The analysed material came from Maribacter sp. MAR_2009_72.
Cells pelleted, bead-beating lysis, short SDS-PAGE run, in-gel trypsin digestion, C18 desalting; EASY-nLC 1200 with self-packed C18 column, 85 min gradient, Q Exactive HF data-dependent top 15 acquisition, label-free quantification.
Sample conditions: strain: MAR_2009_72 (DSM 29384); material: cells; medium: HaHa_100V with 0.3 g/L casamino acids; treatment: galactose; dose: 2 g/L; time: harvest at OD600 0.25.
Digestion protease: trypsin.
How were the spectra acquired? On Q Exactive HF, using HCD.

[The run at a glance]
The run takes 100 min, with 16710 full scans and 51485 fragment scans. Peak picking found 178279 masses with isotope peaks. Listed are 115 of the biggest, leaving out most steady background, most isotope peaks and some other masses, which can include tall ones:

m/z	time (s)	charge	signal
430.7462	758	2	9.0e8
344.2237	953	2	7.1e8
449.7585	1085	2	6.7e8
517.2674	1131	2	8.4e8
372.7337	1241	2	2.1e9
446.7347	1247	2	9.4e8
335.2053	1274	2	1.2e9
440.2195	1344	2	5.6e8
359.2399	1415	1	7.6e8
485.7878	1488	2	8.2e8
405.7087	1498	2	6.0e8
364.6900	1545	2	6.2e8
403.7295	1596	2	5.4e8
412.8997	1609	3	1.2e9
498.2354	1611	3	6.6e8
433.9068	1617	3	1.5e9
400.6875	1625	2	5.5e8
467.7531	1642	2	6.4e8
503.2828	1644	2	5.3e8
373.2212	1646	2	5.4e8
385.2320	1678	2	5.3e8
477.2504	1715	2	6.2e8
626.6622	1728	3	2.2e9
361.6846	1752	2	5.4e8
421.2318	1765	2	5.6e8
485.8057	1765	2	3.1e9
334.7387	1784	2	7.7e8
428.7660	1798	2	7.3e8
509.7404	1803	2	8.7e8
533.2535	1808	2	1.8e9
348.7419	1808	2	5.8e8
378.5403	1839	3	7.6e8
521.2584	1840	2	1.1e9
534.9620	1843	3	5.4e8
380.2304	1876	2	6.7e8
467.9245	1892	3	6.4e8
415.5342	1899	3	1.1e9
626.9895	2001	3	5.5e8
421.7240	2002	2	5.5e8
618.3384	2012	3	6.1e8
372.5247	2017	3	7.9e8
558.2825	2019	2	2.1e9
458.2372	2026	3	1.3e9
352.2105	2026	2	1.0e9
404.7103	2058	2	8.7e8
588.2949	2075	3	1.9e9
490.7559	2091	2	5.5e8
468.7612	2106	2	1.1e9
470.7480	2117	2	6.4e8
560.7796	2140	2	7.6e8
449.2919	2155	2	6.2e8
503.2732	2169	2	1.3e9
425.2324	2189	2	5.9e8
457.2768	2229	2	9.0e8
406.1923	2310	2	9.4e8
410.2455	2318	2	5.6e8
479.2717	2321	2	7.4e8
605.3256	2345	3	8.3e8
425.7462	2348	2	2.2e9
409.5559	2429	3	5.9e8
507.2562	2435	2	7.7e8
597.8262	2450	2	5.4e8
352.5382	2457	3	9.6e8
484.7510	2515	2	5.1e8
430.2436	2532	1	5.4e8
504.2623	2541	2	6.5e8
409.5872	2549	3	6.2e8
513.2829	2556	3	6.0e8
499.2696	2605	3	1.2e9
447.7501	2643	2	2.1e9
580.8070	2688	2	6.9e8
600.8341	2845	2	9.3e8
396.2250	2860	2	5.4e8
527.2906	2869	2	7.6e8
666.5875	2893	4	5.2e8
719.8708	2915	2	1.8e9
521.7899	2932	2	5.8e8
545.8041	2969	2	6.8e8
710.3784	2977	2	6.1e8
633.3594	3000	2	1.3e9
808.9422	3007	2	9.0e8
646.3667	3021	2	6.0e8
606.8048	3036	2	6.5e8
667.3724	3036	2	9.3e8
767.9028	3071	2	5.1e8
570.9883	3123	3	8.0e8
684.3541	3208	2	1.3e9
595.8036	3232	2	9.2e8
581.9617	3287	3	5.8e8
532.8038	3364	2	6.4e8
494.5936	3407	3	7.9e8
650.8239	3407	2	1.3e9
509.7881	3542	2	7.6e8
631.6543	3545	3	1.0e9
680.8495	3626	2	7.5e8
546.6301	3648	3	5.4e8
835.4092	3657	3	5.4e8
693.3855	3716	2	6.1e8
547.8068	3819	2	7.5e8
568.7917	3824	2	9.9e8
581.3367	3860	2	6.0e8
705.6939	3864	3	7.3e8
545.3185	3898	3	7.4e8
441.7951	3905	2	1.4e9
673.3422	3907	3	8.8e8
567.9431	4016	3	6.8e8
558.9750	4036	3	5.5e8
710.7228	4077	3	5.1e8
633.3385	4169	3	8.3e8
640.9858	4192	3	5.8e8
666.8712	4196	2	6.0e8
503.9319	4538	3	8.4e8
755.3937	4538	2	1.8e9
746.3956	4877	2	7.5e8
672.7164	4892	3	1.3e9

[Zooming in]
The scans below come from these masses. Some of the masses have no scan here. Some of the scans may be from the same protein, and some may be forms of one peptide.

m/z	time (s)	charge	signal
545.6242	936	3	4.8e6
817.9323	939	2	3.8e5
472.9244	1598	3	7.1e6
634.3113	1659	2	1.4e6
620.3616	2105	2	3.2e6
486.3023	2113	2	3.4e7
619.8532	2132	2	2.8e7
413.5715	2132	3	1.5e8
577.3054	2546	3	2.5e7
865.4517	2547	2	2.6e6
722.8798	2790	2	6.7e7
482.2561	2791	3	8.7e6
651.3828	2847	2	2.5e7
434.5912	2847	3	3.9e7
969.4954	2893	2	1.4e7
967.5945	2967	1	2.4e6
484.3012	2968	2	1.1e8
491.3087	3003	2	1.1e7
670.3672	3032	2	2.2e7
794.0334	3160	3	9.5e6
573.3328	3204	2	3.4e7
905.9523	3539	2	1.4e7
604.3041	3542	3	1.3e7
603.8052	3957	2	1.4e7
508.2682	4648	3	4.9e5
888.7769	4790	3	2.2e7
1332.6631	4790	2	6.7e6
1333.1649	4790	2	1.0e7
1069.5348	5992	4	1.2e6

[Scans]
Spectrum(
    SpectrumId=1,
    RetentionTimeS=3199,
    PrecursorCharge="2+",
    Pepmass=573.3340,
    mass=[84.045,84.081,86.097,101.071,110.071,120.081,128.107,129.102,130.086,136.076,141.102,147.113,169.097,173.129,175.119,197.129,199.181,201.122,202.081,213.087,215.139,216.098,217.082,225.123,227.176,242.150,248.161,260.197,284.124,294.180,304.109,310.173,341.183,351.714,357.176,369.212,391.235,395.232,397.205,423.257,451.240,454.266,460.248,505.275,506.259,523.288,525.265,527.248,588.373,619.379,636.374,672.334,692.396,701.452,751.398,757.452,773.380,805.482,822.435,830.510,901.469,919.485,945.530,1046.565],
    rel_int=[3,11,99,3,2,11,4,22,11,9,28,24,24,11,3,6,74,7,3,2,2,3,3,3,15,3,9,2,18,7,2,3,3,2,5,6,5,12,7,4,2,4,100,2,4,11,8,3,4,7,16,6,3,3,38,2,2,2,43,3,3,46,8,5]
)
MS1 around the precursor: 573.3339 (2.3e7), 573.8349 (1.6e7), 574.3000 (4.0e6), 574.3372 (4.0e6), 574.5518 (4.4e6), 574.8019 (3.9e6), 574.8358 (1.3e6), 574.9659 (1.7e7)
Proposed peptide: LLPADIQFTK - 99%
What each peak is:
460.248: y8^2+
86.097: imm. L/I
199.181: a2
919.485: y8
822.435: y7
751.398: y6
141.102: int(PA-CO)
169.097: int(PA)
147.113: y1
129.102: y1-H2O
284.124: int(PAD)
636.374: y5
227.176: b2
395.232: y3
120.081: imm. F
84.081: imm. K-NH3
130.086: y1-NH3
523.288: y4
248.161: y2
525.265: int(PADIQ)
397.205: int(LPAD)
672.334: int(PADIQF)
357.176: int(DIQ)
506.259: y4-NH3
242.150: int(IQ)
84.045: imm. Q-NH3
310.173: y5-NH3^2+
101.071: imm. Q
505.275: y4-H2O
451.240: y8-H2O^2+

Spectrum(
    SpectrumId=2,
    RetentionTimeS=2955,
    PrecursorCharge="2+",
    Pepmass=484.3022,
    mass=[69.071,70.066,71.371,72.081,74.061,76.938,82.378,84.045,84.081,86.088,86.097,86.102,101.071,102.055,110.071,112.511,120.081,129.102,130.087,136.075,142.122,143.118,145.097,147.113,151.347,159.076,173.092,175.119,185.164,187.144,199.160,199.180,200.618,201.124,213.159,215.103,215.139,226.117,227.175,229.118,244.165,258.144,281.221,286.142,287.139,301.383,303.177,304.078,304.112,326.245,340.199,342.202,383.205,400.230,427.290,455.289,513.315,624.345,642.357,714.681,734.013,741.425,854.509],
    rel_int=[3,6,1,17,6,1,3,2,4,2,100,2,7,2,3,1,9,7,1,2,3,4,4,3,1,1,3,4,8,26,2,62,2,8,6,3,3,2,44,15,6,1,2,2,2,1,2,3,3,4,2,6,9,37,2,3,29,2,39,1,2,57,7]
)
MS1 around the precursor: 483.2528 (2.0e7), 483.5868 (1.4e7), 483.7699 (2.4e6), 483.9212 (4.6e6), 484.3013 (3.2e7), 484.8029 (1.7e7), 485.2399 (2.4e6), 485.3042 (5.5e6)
Proposed peptide: ILVELPGAR - 99%
What each peak is:
86.097: imm. L/I
199.180: a2
741.425: y7
227.175: b2
642.357: y6
400.230: y4
513.315: y5
72.081: imm. V
229.118: int(VE)
383.205: y4-NH3
185.164: int(LV-CO)
201.124: int(VE-CO)
854.509: y8
70.066: imm. P
213.159: int(LV)
342.202: int(LVE)
175.119: y1
326.245: b3
455.289: b4
624.345: y6-H2O
303.177: y3
200.618: y4^2+
84.045: imm. E-H2O
226.117: int(PGA)
102.055: imm. E
427.290: a4

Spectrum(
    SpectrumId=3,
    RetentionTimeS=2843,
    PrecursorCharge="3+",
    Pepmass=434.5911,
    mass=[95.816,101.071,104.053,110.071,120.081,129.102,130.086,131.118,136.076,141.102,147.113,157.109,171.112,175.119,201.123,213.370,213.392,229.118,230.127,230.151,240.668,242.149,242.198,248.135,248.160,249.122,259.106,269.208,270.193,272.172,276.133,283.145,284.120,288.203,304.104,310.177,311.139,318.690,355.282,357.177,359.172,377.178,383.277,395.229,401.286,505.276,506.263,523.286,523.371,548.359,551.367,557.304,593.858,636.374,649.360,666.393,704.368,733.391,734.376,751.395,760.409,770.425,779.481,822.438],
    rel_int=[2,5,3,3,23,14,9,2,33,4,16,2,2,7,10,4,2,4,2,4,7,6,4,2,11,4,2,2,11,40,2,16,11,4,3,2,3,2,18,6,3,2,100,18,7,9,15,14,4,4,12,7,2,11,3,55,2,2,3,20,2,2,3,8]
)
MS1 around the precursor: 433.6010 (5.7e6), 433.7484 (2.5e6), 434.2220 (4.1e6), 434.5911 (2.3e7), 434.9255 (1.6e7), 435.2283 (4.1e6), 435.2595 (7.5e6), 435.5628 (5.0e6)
Against scan 1, the neutral mass is about 156.10 Da heavier. Shared peaks include scan 1's y1, y2, y3, y4, y5, y6 and y7. Shifted by that mass: that scan's b2 to 383.277 (b3 here).
Proposed peptide: RLLPADIQFTK - 99%
What each peak is:
383.277: b3
666.393: b6
120.081: imm. F
751.395: y6
355.282: a3
395.229: y3
147.113: y1
506.263: y4-NH3
523.286: y4
129.102: y1-H2O
551.367: b5
270.193: b2
636.374: y5
248.160: y2
201.123: int(DI-CO)
505.276: y4-H2O
130.086: y1-NH3
822.438: y7
240.668: b4^2+
357.177: int(DIQ)
242.149: int(IQ)
101.071: imm. Q
523.371: a5
229.118: int(DI)
230.151: y2-H2O
249.122: int(FT)
242.198: a2
779.481: b7
734.376: y6-NH3
649.360: b6-NH3
310.177: y5-NH3^2+
276.133: int(QF)
733.391: y6-H2O
318.690: y5^2+

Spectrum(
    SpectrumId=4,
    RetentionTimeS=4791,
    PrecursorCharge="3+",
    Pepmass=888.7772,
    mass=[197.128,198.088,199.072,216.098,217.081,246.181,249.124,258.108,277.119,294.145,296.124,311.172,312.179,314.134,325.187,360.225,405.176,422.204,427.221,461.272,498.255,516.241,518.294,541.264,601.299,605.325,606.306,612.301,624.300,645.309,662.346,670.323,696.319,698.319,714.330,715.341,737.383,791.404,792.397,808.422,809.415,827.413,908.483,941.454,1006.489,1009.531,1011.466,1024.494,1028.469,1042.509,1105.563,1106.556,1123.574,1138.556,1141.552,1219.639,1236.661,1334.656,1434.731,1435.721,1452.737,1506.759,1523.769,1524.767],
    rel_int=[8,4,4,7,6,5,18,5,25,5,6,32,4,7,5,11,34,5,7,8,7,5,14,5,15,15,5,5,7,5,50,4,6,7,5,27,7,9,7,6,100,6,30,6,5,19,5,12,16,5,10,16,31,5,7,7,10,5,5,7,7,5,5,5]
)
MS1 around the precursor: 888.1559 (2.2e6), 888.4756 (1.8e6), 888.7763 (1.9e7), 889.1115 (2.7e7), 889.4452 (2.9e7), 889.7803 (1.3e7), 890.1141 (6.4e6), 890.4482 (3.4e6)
Proposed peptide: FEQPVNPSEIASELNTVFGSGTNVK - 99%
What each peak is:
809.415: y8
662.346: y7
405.176: b3
311.172: int(PVN)
1123.574: y11
908.483: y9
715.341: b6
277.119: b2
1009.531: y10
249.124: a2
1028.469: b9
1106.556: y11-NH3
605.325: y6
601.299: b5
518.294: y5
360.225: y3
1236.661: y12
1105.563: y11-H2O
791.404: y8-H2O
461.272: y4
197.128: int(PV)
1141.552: b10
498.255: int(PSEIA)
314.134: int(PSE)
427.221: int(PSEI)
1219.639: y12-NH3
1452.737: y14
216.098: int(NT)
624.300: int(PVNPSE)
698.319: b6-NH3
296.124: int(PSE-H2O)
217.081: int(SE)
1524.767: y15 isotope
1523.769: y15
246.181: y2
325.187: int(QPV)
1434.731: y14-H2O
258.108: int(EQ)
199.072: int(SE-H2O)
198.088: int(NT-H2O)

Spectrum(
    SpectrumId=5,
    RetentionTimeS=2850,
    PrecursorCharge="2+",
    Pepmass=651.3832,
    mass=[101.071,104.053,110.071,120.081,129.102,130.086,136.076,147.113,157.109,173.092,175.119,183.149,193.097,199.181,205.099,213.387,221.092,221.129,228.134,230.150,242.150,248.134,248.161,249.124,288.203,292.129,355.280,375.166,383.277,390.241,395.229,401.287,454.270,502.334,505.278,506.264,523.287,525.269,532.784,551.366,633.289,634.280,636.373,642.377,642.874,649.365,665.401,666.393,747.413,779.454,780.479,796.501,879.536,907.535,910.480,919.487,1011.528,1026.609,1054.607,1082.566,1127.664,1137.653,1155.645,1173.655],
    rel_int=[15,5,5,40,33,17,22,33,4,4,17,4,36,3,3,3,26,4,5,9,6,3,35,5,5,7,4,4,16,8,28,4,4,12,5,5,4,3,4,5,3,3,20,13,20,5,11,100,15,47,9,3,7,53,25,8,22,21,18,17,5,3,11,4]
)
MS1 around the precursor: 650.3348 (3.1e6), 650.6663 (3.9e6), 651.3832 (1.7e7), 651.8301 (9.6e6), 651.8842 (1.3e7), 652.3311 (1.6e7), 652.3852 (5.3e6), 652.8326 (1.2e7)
The same neutral mass as scan 3, at another charge and at about the same time. The peaks in common include that scan's b3, b5, b6, y1, y2, y3, y4 and y5.
Proposed peptide: RLLPADIQFTK - 99%
What each peak is:
666.393: b6
907.535: b8
120.081: imm. F
248.161: y2
147.113: y1
129.102: y1-H2O
395.229: y3
1026.609: a9
642.874: precursor-NH3^2+
636.373: y5
1054.607: b9
130.086: y1-NH3
383.277: b3
101.071: imm. Q
642.377: precursor-H2O^2+
1155.645: b10
230.150: y2-H2O
390.241: b7^2+
919.487: y8
879.536: a8
242.150: int(IQ)
506.264: y4-NH3
649.365: b6-NH3
551.366: b5
505.278: y4-H2O
1127.664: a10
249.124: int(FT)
454.270: b8^2+
523.287: y4
221.129: int(FT-CO)
355.280: a3
525.269: int(PADIQ)
Another precursor seems to contribute: GYATMNYTIIR, 2+, precursor 651.83. Ions: y1 175.119, b2 221.092, y2 288.203, b3 292.129, y3 401.287, y4 502.334, y5 665.401, y7 910.480, y8 1011.528, y9 1082.566

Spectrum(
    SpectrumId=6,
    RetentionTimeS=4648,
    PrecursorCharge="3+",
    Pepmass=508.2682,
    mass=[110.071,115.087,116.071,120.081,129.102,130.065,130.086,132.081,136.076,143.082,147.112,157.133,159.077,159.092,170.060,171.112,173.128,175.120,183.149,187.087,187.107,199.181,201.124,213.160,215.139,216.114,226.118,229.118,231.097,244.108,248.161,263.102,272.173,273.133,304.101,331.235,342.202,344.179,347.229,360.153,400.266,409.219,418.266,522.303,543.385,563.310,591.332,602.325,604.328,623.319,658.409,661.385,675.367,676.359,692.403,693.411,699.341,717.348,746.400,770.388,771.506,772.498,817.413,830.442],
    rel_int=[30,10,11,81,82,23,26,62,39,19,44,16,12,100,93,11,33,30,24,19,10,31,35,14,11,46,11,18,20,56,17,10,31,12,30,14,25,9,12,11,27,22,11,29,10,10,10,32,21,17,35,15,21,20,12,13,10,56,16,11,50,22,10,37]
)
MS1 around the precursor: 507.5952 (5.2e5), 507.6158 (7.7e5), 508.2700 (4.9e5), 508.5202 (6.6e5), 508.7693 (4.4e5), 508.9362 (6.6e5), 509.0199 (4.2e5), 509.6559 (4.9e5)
Proposed peptide: unassigned

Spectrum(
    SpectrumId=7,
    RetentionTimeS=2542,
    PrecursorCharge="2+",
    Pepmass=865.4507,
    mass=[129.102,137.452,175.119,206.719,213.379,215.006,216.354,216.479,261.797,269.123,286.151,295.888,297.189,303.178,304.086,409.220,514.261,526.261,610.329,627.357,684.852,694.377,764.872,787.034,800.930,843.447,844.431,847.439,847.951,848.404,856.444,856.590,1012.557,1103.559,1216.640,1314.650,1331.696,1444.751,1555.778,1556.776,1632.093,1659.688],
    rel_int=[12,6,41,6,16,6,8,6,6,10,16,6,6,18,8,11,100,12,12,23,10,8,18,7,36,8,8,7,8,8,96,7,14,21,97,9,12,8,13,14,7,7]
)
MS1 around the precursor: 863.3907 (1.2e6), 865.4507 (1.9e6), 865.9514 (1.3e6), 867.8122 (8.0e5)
Proposed peptide: ERIDGFGVTQPNIQR - 99%
What each peak is:
514.261: b4
1216.640: y11
856.444: precursor-H2O^2+
175.119: y1
800.930: y14^2+
627.357: y5
1103.559: b10
303.178: y2
286.151: b2
1012.557: y9
1556.776: b14 isotope
1555.778: b14
610.329: y5-NH3
269.123: b2-NH3
1314.650: b12
1444.751: y13

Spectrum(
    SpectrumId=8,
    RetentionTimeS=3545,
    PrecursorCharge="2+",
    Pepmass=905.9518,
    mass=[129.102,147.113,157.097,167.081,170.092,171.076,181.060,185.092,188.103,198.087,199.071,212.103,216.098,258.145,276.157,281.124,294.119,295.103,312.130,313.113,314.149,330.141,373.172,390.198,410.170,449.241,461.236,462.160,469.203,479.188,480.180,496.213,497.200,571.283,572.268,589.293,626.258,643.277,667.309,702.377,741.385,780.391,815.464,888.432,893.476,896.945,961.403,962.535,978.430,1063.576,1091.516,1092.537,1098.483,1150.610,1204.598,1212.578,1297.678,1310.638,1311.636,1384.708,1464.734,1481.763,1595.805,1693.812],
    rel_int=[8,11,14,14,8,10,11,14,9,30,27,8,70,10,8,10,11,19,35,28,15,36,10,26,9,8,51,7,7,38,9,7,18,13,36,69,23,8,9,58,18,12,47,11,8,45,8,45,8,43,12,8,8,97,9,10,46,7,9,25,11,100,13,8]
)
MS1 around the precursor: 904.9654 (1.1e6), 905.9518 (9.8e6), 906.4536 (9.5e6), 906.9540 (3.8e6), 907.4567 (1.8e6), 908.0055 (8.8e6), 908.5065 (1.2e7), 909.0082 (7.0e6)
Proposed peptide: QSNPSFSTFLIQANEK - 99%
What each peak is:
1481.763: y13
1150.610: y10
216.098: b2
589.293: y5
702.377: y6
461.236: y4
815.464: y7
1297.678: y11
896.945: precursor-H2O^2+
962.535: y8
1063.576: y9
330.141: b3
572.268: y5-NH3
312.130: b3-H2O
198.087: b2-H2O
313.113: b3-NH3
199.071: b2-NH3
390.198: y3
1384.708: y12
497.200: b5-NH3
741.385: y13^2+
167.081: int(PS-H2O)
157.097: int(PS-CO)
185.092: int(PS)
571.283: y5-H2O
1595.805: y14
1091.516: b10-H2O
1464.734: y13-NH3
147.113: y1
373.172: y3-NH3
258.145: y2-H2O
667.309: int(PSFSTF)
410.170: b4-NH3
1204.598: b11-H2O
188.103: a2
978.430: b9-H2O
212.103: int(NP)
129.102: y1-H2O
643.277: b6-H2O
276.157: y2
449.241: int(STFL)
496.213: b5-H2O

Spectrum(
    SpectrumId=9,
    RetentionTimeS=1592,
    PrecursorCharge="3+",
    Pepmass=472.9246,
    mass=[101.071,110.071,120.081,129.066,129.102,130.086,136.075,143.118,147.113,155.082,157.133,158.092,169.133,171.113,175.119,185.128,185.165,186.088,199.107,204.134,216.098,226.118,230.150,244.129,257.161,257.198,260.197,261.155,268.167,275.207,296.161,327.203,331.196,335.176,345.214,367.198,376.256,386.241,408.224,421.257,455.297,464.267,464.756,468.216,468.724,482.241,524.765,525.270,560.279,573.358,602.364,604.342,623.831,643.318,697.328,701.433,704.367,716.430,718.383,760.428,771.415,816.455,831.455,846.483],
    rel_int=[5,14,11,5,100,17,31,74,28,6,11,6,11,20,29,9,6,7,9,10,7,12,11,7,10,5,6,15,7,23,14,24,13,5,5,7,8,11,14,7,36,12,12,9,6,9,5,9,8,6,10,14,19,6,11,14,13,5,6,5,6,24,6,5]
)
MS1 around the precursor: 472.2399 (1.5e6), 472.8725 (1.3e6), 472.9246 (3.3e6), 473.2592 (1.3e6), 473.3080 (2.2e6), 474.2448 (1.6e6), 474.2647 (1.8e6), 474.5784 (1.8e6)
Proposed peptide: GLANNTKNPVFNK - 99%
What each peak is:
129.102: y1-H2O
143.118: a2
147.113: y1
171.113: b2
623.831: y11^2+
130.086: y1-NH3
261.155: y2
604.342: y5
408.224: y3
120.081: imm. F
244.129: y2-NH3
718.383: y6
846.483: y7

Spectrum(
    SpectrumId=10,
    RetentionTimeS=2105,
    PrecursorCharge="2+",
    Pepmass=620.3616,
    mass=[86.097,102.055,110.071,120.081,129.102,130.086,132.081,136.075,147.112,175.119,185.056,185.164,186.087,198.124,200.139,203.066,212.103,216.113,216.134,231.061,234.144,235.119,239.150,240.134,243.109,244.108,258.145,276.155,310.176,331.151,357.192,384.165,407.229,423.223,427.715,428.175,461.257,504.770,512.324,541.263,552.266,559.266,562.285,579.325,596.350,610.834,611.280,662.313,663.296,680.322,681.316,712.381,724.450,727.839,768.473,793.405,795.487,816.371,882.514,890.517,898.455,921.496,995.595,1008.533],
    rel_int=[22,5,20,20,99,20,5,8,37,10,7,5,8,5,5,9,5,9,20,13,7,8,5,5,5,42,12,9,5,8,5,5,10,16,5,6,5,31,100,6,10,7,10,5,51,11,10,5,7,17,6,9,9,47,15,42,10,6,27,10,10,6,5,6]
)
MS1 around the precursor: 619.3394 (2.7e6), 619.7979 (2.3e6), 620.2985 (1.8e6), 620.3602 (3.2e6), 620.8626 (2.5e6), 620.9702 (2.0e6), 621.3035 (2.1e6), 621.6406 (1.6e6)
Proposed peptide: GWISAKPPLNR as its M+1 isotope - 90%
What each peak is:
596.350: y5
244.108: b2
882.514: y8
86.097: imm. L/I
795.487: y7
175.119: y1
216.113: a2
724.450: y6
579.325: y5-NH3
357.192: b3
995.595: y9

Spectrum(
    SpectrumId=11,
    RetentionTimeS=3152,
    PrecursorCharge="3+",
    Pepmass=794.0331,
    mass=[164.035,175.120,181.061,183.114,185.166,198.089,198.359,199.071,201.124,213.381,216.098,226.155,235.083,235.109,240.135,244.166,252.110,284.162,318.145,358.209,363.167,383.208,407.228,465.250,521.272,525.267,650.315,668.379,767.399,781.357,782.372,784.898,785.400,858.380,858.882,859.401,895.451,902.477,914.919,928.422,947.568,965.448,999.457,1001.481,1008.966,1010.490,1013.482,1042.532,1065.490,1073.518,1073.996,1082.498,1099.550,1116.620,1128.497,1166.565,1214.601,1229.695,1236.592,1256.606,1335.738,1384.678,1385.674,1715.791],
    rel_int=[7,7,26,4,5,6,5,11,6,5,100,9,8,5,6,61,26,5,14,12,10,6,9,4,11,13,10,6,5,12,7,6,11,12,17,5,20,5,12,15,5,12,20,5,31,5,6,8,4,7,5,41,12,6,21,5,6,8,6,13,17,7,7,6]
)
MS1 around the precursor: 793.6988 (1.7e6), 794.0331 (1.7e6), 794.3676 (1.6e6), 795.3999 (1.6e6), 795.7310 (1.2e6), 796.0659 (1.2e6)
Proposed peptide: SQFSTLSDEQKEAFMENYPK as its M+1 isotope - 99%
What each peak is:
216.098: b2
244.166: y2
1082.498: y18^2+
1008.966: y17^2+
1128.497: y9
999.457: y8
858.882: y14^2+ isotope
928.422: y7
1256.606: y10
781.357: y6
914.919: y15^2+
858.380: y14^2+
965.448: y16^2+
521.272: y4
199.071: b2-NH3
363.167: b3
650.315: y5
226.155: y2-H2O
407.228: y3
198.089: b2-H2O
201.124: int(LS)
235.109: int(FS)
1073.996: y18-NH3^2+
183.114: int(LS-H2O)

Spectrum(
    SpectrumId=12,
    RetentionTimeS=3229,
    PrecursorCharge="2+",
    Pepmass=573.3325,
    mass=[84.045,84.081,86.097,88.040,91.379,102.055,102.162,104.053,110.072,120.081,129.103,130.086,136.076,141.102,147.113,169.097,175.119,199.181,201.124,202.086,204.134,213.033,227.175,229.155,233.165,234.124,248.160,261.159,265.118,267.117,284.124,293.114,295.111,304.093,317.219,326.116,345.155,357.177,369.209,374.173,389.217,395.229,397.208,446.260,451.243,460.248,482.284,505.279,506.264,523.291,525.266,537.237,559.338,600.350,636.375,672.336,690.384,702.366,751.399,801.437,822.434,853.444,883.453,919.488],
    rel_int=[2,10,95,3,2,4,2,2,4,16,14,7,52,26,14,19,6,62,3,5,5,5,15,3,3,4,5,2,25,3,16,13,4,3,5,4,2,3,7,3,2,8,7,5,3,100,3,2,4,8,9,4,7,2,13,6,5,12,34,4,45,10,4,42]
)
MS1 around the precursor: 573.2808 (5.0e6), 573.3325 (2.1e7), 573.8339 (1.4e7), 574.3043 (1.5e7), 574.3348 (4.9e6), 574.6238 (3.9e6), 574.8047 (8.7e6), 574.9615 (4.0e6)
Same precursor as scan 1. Recurring here: scan 1's y2, y3, y4, y5, y6, y7, y8 and y8^2+.
Proposed peptide: LLPADIQFTK - 99%
What each peak is:
460.248: y8^2+
86.097: imm. L/I
199.181: a2
822.434: y7
919.488: y8
751.399: y6
141.102: int(PA-CO)
169.097: int(PA)
284.124: int(PAD)
120.081: imm. F
227.175: b2
147.113: y1
129.103: y1-H2O
636.375: y5
84.081: imm. K-NH3
525.266: int(PADIQ)
395.229: y3
523.291: y4
130.086: y1-NH3
397.208: int(LPAD)
672.336: int(PADIQF)
248.160: y2
506.264: y4-NH3
357.177: int(DIQ)
451.243: y8-H2O^2+
88.040: imm. D
505.279: y4-H2O
389.217: int(IQF)
84.045: imm. Q-NH3

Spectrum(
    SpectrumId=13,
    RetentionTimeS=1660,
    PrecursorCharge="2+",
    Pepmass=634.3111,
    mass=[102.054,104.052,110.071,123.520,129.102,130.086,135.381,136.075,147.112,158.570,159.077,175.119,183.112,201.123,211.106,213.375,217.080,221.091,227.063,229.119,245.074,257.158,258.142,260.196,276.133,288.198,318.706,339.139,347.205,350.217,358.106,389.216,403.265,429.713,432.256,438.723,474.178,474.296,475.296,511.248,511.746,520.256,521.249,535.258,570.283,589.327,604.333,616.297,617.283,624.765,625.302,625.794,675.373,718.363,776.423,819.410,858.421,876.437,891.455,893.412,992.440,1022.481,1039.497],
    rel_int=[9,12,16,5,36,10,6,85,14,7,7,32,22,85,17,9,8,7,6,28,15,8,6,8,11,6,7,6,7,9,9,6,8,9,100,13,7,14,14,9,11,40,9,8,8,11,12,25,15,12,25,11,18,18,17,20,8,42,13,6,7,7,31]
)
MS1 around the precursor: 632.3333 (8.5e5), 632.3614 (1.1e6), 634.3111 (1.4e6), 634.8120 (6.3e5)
Proposed peptide: EVYGTEDAKQK - 99%
What each peak is:
136.075: imm. Y
201.123: a2
876.437: y8
520.256: y9^2+
129.102: y1-H2O
1039.497: y9
229.119: b2
625.302: precursor-H2O^2+
819.410: y7
718.363: y6
211.106: b2-H2O
245.074: int(ED)
474.296: y4
147.112: y1
438.723: y8^2+
589.327: y5
511.746: y9-NH3^2+
625.794: precursor-NH3^2+
130.086: y1-NH3
102.054: a1
429.713: y8-H2O^2+
511.248: y9-H2O^2+
403.265: y3
858.421: y8-H2O
217.080: int(ED-CO)
257.158: y2-H2O
1022.481: y9-NH3
159.077: int(GT)
221.091: int(YG)
227.063: int(ED-H2O)
258.142: y2-NH3

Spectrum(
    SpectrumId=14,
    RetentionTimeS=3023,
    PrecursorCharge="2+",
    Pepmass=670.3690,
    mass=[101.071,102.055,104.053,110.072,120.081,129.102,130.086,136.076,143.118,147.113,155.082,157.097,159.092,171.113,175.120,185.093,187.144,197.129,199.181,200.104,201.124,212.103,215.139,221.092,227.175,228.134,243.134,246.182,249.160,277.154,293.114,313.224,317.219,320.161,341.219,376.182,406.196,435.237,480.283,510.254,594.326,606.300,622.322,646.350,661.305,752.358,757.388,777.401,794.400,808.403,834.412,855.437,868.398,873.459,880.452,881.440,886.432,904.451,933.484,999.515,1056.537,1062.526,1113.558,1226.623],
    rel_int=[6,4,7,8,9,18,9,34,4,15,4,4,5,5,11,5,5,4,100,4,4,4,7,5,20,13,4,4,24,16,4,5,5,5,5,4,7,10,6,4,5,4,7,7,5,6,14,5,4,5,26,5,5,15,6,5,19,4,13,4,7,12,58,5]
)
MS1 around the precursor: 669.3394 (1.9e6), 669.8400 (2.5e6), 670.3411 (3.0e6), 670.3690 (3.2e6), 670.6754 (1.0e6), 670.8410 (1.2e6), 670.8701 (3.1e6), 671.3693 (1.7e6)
Proposed peptide: LIGGLEYNYAVK - 99%
What each peak is:
199.181: a2
1113.558: y10
136.076: imm. Y
227.175: b2
886.432: y7
129.102: y1-H2O
147.113: y1
757.388: y6
228.134: int(IGG)
130.086: y1-NH3
215.139: int(LE-CO)
1056.537: y9
406.196: int(LEY)
480.283: y4
313.224: a4
341.219: b4
594.326: y5
317.219: y3
171.113: int(IG)
999.515: y8
293.114: int(EY)
246.182: y2
143.118: int(IG-CO)
243.134: int(LE)
102.055: imm. E

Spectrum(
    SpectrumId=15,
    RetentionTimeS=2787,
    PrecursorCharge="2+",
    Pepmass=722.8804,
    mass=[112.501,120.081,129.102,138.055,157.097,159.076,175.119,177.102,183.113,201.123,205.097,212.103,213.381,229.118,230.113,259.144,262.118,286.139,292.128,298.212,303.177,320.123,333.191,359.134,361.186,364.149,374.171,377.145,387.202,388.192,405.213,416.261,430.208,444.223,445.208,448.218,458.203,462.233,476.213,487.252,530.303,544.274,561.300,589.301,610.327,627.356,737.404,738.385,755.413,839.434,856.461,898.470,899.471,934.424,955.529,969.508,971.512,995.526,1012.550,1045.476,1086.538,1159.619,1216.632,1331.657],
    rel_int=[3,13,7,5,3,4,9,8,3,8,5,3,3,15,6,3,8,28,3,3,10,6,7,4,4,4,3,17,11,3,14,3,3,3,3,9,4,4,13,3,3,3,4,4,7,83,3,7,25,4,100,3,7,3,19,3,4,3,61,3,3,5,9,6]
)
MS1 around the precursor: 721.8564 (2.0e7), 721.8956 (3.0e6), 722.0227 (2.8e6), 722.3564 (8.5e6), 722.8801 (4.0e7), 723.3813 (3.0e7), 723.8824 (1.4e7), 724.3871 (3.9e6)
Compared with scan 7, this peptide measures about 285.14 Da lighter. Recurring here: scan 7's y1, y2, y5, y9 and y11. Shifted by that mass: scan 7's b4 to 229.118 (b2 here), y13 to 1159.619 (y10 here).
Proposed peptide: IDGFGVTQPNIQR - 99%
What each peak is:
856.461: y7
627.356: y5
1012.550: y9
286.139: b3
755.413: y6
955.529: y8
377.145: int(DGFG)
229.118: b2
405.213: int(FGVT)
120.081: imm. F
303.177: y2
1216.632: y11
175.119: y1
262.118: int(GFG)
201.123: a2
177.102: int(GF-CO)
129.102: int(GV-CO)
610.327: y5-NH3
738.385: y6-NH3
230.113: int(TQ)
1331.657: y12
320.123: int(DGF)
205.097: int(GF)
1159.619: y10
561.300: a6
361.186: int(GFGV)
839.434: y7-NH3
589.301: b6
995.526: y9-NH3
212.103: int(PN)
530.303: y4
157.097: int(GV)
416.261: y3

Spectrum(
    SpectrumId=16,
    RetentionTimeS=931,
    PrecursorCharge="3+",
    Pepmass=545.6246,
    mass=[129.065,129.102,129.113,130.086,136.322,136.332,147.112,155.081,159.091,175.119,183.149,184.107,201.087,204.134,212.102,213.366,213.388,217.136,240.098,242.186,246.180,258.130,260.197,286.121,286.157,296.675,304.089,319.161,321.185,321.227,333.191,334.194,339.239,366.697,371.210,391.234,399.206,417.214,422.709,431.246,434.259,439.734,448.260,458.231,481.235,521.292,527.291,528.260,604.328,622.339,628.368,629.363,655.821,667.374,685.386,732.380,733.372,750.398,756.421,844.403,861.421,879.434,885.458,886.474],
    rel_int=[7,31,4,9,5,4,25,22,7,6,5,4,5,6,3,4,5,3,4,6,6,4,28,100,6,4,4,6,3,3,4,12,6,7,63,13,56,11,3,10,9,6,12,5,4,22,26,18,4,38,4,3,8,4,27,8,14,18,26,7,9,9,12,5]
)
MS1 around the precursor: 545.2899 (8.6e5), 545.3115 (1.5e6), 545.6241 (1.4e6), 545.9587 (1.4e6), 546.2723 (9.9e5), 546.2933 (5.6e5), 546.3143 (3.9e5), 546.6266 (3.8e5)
Proposed peptide: KPISTTGAEQTSSTVK - 99%
What each peak is:
622.339: y6
129.102: y1-H2O
685.386: b7
756.421: b8
147.112: y1
521.292: y5
750.398: y7
733.372: y7-NH3
885.458: b9
334.194: b7-H2O^2+
130.086: y1-NH3
434.259: y4
861.421: y8-H2O
879.434: y8
732.380: y7-H2O
366.697: y7-H2O^2+
339.239: b3
246.180: y2
628.368: b6
604.328: y6-H2O
667.374: b7-H2O
321.227: b3-H2O

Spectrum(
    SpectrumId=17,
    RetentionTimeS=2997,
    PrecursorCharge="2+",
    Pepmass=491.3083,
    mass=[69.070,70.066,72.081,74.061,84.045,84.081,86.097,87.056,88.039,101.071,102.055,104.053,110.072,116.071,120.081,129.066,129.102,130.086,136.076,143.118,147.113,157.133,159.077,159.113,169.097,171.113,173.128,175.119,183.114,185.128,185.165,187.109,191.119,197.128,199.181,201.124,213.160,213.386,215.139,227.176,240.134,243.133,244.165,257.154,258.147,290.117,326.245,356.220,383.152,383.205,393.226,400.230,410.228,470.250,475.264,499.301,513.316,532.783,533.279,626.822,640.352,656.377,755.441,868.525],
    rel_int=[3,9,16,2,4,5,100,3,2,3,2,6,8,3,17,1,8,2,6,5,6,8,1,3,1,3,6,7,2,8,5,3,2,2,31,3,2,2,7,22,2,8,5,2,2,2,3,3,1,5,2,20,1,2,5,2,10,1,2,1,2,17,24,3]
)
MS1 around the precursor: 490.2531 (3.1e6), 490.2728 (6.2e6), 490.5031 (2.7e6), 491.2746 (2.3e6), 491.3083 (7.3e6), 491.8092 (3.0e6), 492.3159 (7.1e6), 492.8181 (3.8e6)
Against scan 2, the neutral mass is about 14.01 Da heavier. Shared peaks include scan 2's b2, b3, y1, y4 and y5. Shifted by that mass: scan 2's y6 to 656.377, y7 to 755.441, y8 to 868.525.
Proposed peptide: ILVE(me)LPGAR - 90%
What each peak is:
86.097: imm. L/I
199.181: a2
755.441: y7
227.176: b2
400.230: y4
656.377: y6
72.081: imm. V
513.316: y5
70.066: imm. P
243.133: int(VE(me))
215.139: int(VE(me)-CO)
175.119: y1
185.165: int(LV-CO)
383.205: y4-NH3
356.220: int(LVE(me))
326.245: b3
101.071: int(GA-CO)
868.525: y8
213.160: int(LV)
129.066: int(GA)

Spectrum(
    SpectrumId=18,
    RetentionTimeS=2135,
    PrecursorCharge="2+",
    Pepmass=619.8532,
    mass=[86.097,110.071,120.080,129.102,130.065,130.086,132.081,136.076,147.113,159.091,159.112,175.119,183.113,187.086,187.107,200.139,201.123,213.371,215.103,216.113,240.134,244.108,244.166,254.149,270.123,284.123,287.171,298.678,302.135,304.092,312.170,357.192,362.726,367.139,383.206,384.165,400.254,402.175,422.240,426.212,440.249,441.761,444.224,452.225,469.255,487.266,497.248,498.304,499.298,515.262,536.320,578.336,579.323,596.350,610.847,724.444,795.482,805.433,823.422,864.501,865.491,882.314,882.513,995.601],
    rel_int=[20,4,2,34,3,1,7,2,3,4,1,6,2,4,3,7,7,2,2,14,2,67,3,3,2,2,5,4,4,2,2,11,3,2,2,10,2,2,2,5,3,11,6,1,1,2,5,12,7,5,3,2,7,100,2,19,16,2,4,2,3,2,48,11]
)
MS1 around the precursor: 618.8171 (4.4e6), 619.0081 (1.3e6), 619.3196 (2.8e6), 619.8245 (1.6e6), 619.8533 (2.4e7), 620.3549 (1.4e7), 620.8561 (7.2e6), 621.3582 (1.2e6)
Proposed peptide: GWISAKPPLNR - 99%
What each peak is:
596.350: y5
244.108: b2
882.513: y8
86.097: imm. L/I
724.444: y6
795.482: y7
216.113: a2
498.304: y9^2+
441.761: y8^2+
995.601: y9
357.192: b3
200.139: int(AK)
499.298: y4
579.323: y5-NH3
201.123: int(IS)
444.224: b4
175.119: y1
497.248: b5-H2O
426.212: b4-H2O
287.171: int(SAK)
515.262: b5
298.678: y5^2+
159.091: imm. W
362.726: y6^2+
865.491: y8-NH3
610.847: precursor-H2O^2+
487.266: a5
864.501: y8-H2O
183.113: int(IS-H2O)
422.240: int(PPLN)
400.254: int(ISAK)

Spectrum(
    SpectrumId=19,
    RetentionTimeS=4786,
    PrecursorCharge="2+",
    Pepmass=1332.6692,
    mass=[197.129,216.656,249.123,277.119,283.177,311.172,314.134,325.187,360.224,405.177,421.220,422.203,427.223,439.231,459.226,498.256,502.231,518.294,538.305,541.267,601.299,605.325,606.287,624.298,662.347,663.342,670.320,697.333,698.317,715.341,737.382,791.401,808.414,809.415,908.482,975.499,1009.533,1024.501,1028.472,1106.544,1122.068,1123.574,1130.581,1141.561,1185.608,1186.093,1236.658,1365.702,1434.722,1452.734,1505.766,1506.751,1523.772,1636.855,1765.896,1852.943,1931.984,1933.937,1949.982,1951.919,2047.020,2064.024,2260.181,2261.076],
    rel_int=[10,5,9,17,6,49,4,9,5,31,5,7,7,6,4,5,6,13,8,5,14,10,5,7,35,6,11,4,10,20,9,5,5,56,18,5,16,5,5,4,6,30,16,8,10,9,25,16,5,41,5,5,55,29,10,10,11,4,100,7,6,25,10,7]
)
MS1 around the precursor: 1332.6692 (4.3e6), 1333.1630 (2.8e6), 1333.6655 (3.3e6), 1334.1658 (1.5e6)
The same neutral mass as scan 4, in a different charge state and at about the same time. Shared peaks include that scan's y7, y8, y9, y10, y11, y12, y14 and y15.
Proposed peptide: FEQPVNPSEIASELNTVFGSGTNVK - 90%
What each peak is:
1949.982: y19
809.415: y8
1523.772: y15
311.172: int(PVN)
1452.734: y14
662.347: y7
405.177: b3
1123.574: y11
1636.855: y16
1236.658: y12
2064.024: y20
715.341: b6
908.482: y9
277.119: b2
1130.581: y22^2+
1009.533: y10
1365.702: y13
601.299: b5
518.294: y5
1931.984: y19-H2O
197.129: int(PV)
1765.896: y17
605.325: y6
698.317: b6-NH3
1185.608: y23-H2O^2+
1852.943: y18
249.123: a2
1186.093: y23-NH3^2+
325.187: int(QPV)
1141.561: b10
624.298: int(PVNPSE)
1122.068: y22-NH3^2+
439.231: int(QPVN)
502.231: b4
975.499: y19^2+
498.256: int(PSEIA)
1028.472: b9
1505.766: y15-H2O
1434.722: y14-H2O
360.224: y3
1506.751: y15-NH3
791.401: y8-H2O
697.333: b6-H2O
1106.544: y11-NH3
314.134: int(PSE)

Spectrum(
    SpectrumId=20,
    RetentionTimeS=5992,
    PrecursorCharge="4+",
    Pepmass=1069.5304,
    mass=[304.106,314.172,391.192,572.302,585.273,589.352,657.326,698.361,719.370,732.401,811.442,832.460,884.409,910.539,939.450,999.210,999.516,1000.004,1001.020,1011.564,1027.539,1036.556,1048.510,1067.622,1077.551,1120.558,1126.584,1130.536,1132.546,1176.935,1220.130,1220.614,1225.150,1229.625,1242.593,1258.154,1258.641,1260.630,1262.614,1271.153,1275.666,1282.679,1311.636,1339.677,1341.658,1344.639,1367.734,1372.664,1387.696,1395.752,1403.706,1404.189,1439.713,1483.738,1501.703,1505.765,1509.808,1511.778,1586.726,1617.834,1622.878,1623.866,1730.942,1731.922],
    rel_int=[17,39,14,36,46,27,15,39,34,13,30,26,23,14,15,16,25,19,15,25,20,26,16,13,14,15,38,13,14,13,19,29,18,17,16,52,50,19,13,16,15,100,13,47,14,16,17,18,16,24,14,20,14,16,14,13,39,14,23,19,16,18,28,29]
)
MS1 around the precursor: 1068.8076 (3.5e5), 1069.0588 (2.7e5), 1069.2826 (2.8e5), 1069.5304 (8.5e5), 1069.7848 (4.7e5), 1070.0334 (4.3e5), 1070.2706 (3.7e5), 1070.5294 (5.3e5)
Proposed peptide: IEAIAQNMHYAESGAFTGEISADMLLNIGVDTVIIGHSER as its M+2 isotope - 90%
What each peak is:
1282.679: y12
585.273: y5
698.361: y6
1509.808: y14
314.172: b3
1126.584: y10
811.442: y7
1011.564: y9
1395.752: y13
1586.726: b15
1220.130: y23^2+
1622.878: y15
1242.593: b11
391.192: y3

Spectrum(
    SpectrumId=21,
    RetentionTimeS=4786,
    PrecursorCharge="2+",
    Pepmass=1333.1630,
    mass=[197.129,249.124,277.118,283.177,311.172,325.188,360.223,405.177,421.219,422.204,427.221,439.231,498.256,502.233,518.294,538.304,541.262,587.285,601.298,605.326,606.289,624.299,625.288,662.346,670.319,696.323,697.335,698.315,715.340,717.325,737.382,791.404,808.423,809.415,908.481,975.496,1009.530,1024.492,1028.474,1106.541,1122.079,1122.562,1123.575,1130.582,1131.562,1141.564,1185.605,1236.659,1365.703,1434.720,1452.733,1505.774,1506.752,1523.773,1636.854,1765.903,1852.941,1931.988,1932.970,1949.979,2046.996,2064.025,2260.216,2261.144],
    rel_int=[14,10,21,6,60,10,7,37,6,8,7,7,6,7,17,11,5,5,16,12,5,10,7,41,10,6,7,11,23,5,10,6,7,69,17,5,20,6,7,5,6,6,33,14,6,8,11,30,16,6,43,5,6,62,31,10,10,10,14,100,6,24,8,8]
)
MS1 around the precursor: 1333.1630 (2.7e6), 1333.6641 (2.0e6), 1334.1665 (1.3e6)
Proposed peptide: FEQPVNPSEIASELNTVFGSGTNVK as its M+1 isotope - 99%
What each peak is:
1949.979: y19
809.415: y8
1523.773: y15
311.172: int(PVN)
1452.733: y14
662.346: y7
405.177: b3
1123.575: y11
1636.854: y16
1236.659: y12
2064.025: y20
715.340: b6
277.118: b2
1009.530: y10
908.481: y9
518.294: y5
601.298: b5
1365.703: y13
1130.582: y22^2+
197.129: int(PV)
1932.970: y19-NH3
605.326: y6
698.315: b6-NH3
1185.605: y23-H2O^2+
325.188: int(QPV)
1931.988: y19-H2O
1765.903: y17
249.124: a2
1852.941: y18
624.299: int(PVNPSE)
427.221: int(PSEI)
502.233: b4
439.231: int(QPVN)
697.335: b6-H2O
1028.474: b9
360.223: y3
1506.752: y15-NH3
2046.996: y20-NH3
791.404: y8-H2O
1434.720: y14-H2O
498.256: int(PSEIA)
1106.541: y11-NH3
975.496: y19^2+

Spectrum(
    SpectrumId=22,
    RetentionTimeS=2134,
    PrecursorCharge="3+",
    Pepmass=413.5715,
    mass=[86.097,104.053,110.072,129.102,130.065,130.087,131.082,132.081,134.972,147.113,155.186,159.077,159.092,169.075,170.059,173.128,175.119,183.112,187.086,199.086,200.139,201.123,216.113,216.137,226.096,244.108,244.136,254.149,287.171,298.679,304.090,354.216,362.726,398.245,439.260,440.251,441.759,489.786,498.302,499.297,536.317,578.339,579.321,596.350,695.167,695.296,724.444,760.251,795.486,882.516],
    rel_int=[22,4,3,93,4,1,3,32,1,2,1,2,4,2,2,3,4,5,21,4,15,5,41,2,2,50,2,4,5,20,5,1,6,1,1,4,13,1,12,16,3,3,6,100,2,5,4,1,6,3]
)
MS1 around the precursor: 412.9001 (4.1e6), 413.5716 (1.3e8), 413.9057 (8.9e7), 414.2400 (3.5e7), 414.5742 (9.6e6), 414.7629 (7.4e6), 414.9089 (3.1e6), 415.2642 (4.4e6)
Same neutral mass as scan 18, in a different charge state and at about the same time. Shared peaks include scan 18's y5, y5^2+, y6, y6^2+, y7, y8, y8^2+ and y9^2+.
Proposed peptide: GWISAKPPLNR - 99%
What each peak is:
596.350: y5
244.108: b2
216.113: a2
86.097: imm. L/I
298.679: y5^2+
499.297: y4
200.139: int(AK)
441.759: y8^2+
498.302: y9^2+
579.321: y5-NH3
362.726: y6^2+
795.486: y7
183.112: int(IS-H2O)
201.123: int(IS)
287.171: int(SAK)
159.092: imm. W
175.119: y1
724.444: y6
173.128: int(IS-CO)
882.516: y8
131.082: int(SA-CO)
226.096: b2-H2O
159.077: int(SA)
398.245: y7^2+
489.786: y9-NH3^2+
354.216: y6-NH3^2+

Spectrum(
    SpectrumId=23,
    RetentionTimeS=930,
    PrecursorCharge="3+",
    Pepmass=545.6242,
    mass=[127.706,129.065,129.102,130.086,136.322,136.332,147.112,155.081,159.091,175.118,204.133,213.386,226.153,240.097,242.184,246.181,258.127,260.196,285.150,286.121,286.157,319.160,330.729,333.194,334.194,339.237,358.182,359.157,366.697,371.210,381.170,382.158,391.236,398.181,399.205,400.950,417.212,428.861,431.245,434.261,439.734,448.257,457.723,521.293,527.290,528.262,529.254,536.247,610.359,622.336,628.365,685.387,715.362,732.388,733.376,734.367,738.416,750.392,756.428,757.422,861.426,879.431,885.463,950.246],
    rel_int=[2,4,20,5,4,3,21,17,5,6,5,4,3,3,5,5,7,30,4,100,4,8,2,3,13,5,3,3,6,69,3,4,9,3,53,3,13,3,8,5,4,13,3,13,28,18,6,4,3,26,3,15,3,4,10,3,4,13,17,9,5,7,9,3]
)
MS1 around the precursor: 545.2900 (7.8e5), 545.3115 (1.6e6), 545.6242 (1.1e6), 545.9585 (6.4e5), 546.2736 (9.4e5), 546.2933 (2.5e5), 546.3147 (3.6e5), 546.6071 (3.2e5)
The same precursor as scan 16 and at about the same time. The peaks in common include scan 16's b9, y1, y2, y4, y5, y6, y7 and y8.
Proposed peptide: KPISTTGAEQTSSTVK - 99%
What each peak is:
622.336: y6
147.112: y1
129.102: y1-H2O
756.428: b8
685.387: b7
521.293: y5
750.392: y7
334.194: b7-H2O^2+
733.376: y7-NH3
885.463: b9
879.431: y8
366.697: y7-H2O^2+
130.086: y1-NH3
246.181: y2
339.237: b3
434.261: y4
861.426: y8-H2O
738.416: b8-H2O
732.388: y7-H2O
610.359: b6-H2O
359.157: int(EQT)
628.365: b6
226.153: b2

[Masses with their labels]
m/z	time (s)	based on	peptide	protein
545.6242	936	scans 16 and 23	KPISTTGAEQTSSTVK	-
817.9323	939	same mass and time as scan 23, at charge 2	KPISTTGAEQTSSTVK	-
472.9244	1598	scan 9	GLANNTKNPVFNK	a variant or close relative of secF
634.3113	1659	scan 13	EVYGTEDAKQK	-
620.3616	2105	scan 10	GWISAKPPLNR as its M+1 isotope	-
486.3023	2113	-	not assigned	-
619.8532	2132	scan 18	GWISAKPPLNR	-
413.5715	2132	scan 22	GWISAKPPLNR	-
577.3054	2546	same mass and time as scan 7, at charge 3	ERIDGFGVTQPNIQR	secF
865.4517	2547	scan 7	ERIDGFGVTQPNIQR	secF
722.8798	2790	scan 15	IDGFGVTQPNIQR	secF
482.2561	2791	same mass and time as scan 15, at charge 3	IDGFGVTQPNIQR	secF
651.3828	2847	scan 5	RLLPADIQFTK	secF
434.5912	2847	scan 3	RLLPADIQFTK	secF
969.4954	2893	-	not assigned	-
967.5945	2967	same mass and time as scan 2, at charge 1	ILVELPGAR	secF
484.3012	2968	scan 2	ILVELPGAR	secF
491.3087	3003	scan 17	ILVE(me)LPGAR	secF
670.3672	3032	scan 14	LIGGLEYNYAVK	-
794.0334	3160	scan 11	SQFSTLSDEQKEAFMENYPK as its M+1 isotope	-
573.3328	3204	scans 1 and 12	LLPADIQFTK	secF
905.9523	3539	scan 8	QSNPSFSTFLIQANEK	a variant or close relative of secF
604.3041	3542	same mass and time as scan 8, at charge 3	QSNPSFSTFLIQANEK	a variant or close relative of secF
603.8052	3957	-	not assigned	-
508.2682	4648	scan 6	not assigned	-
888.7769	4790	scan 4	FEQPVNPSEIASELNTVFGSGTNVK	secF
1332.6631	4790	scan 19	FEQPVNPSEIASELNTVFGSGTNVK	secF
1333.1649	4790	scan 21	FEQPVNPSEIASELNTVFGSGTNVK as its M+1 isotope	secF
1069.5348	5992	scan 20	IEAIAQNMHYAESGAFTGEISADMLLNIGVDTVIIGHSER as its M+2 isotope	-

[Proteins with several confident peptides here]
- Scans 1, 2, 3, 4, 5, 7, 8, 9, 12, 15, 17, 19 and 21: 8 peptides of Multifunctional fusion protein (secF, A0ABY0UNQ8, Maribacter dokdonensis) or of its close relatives.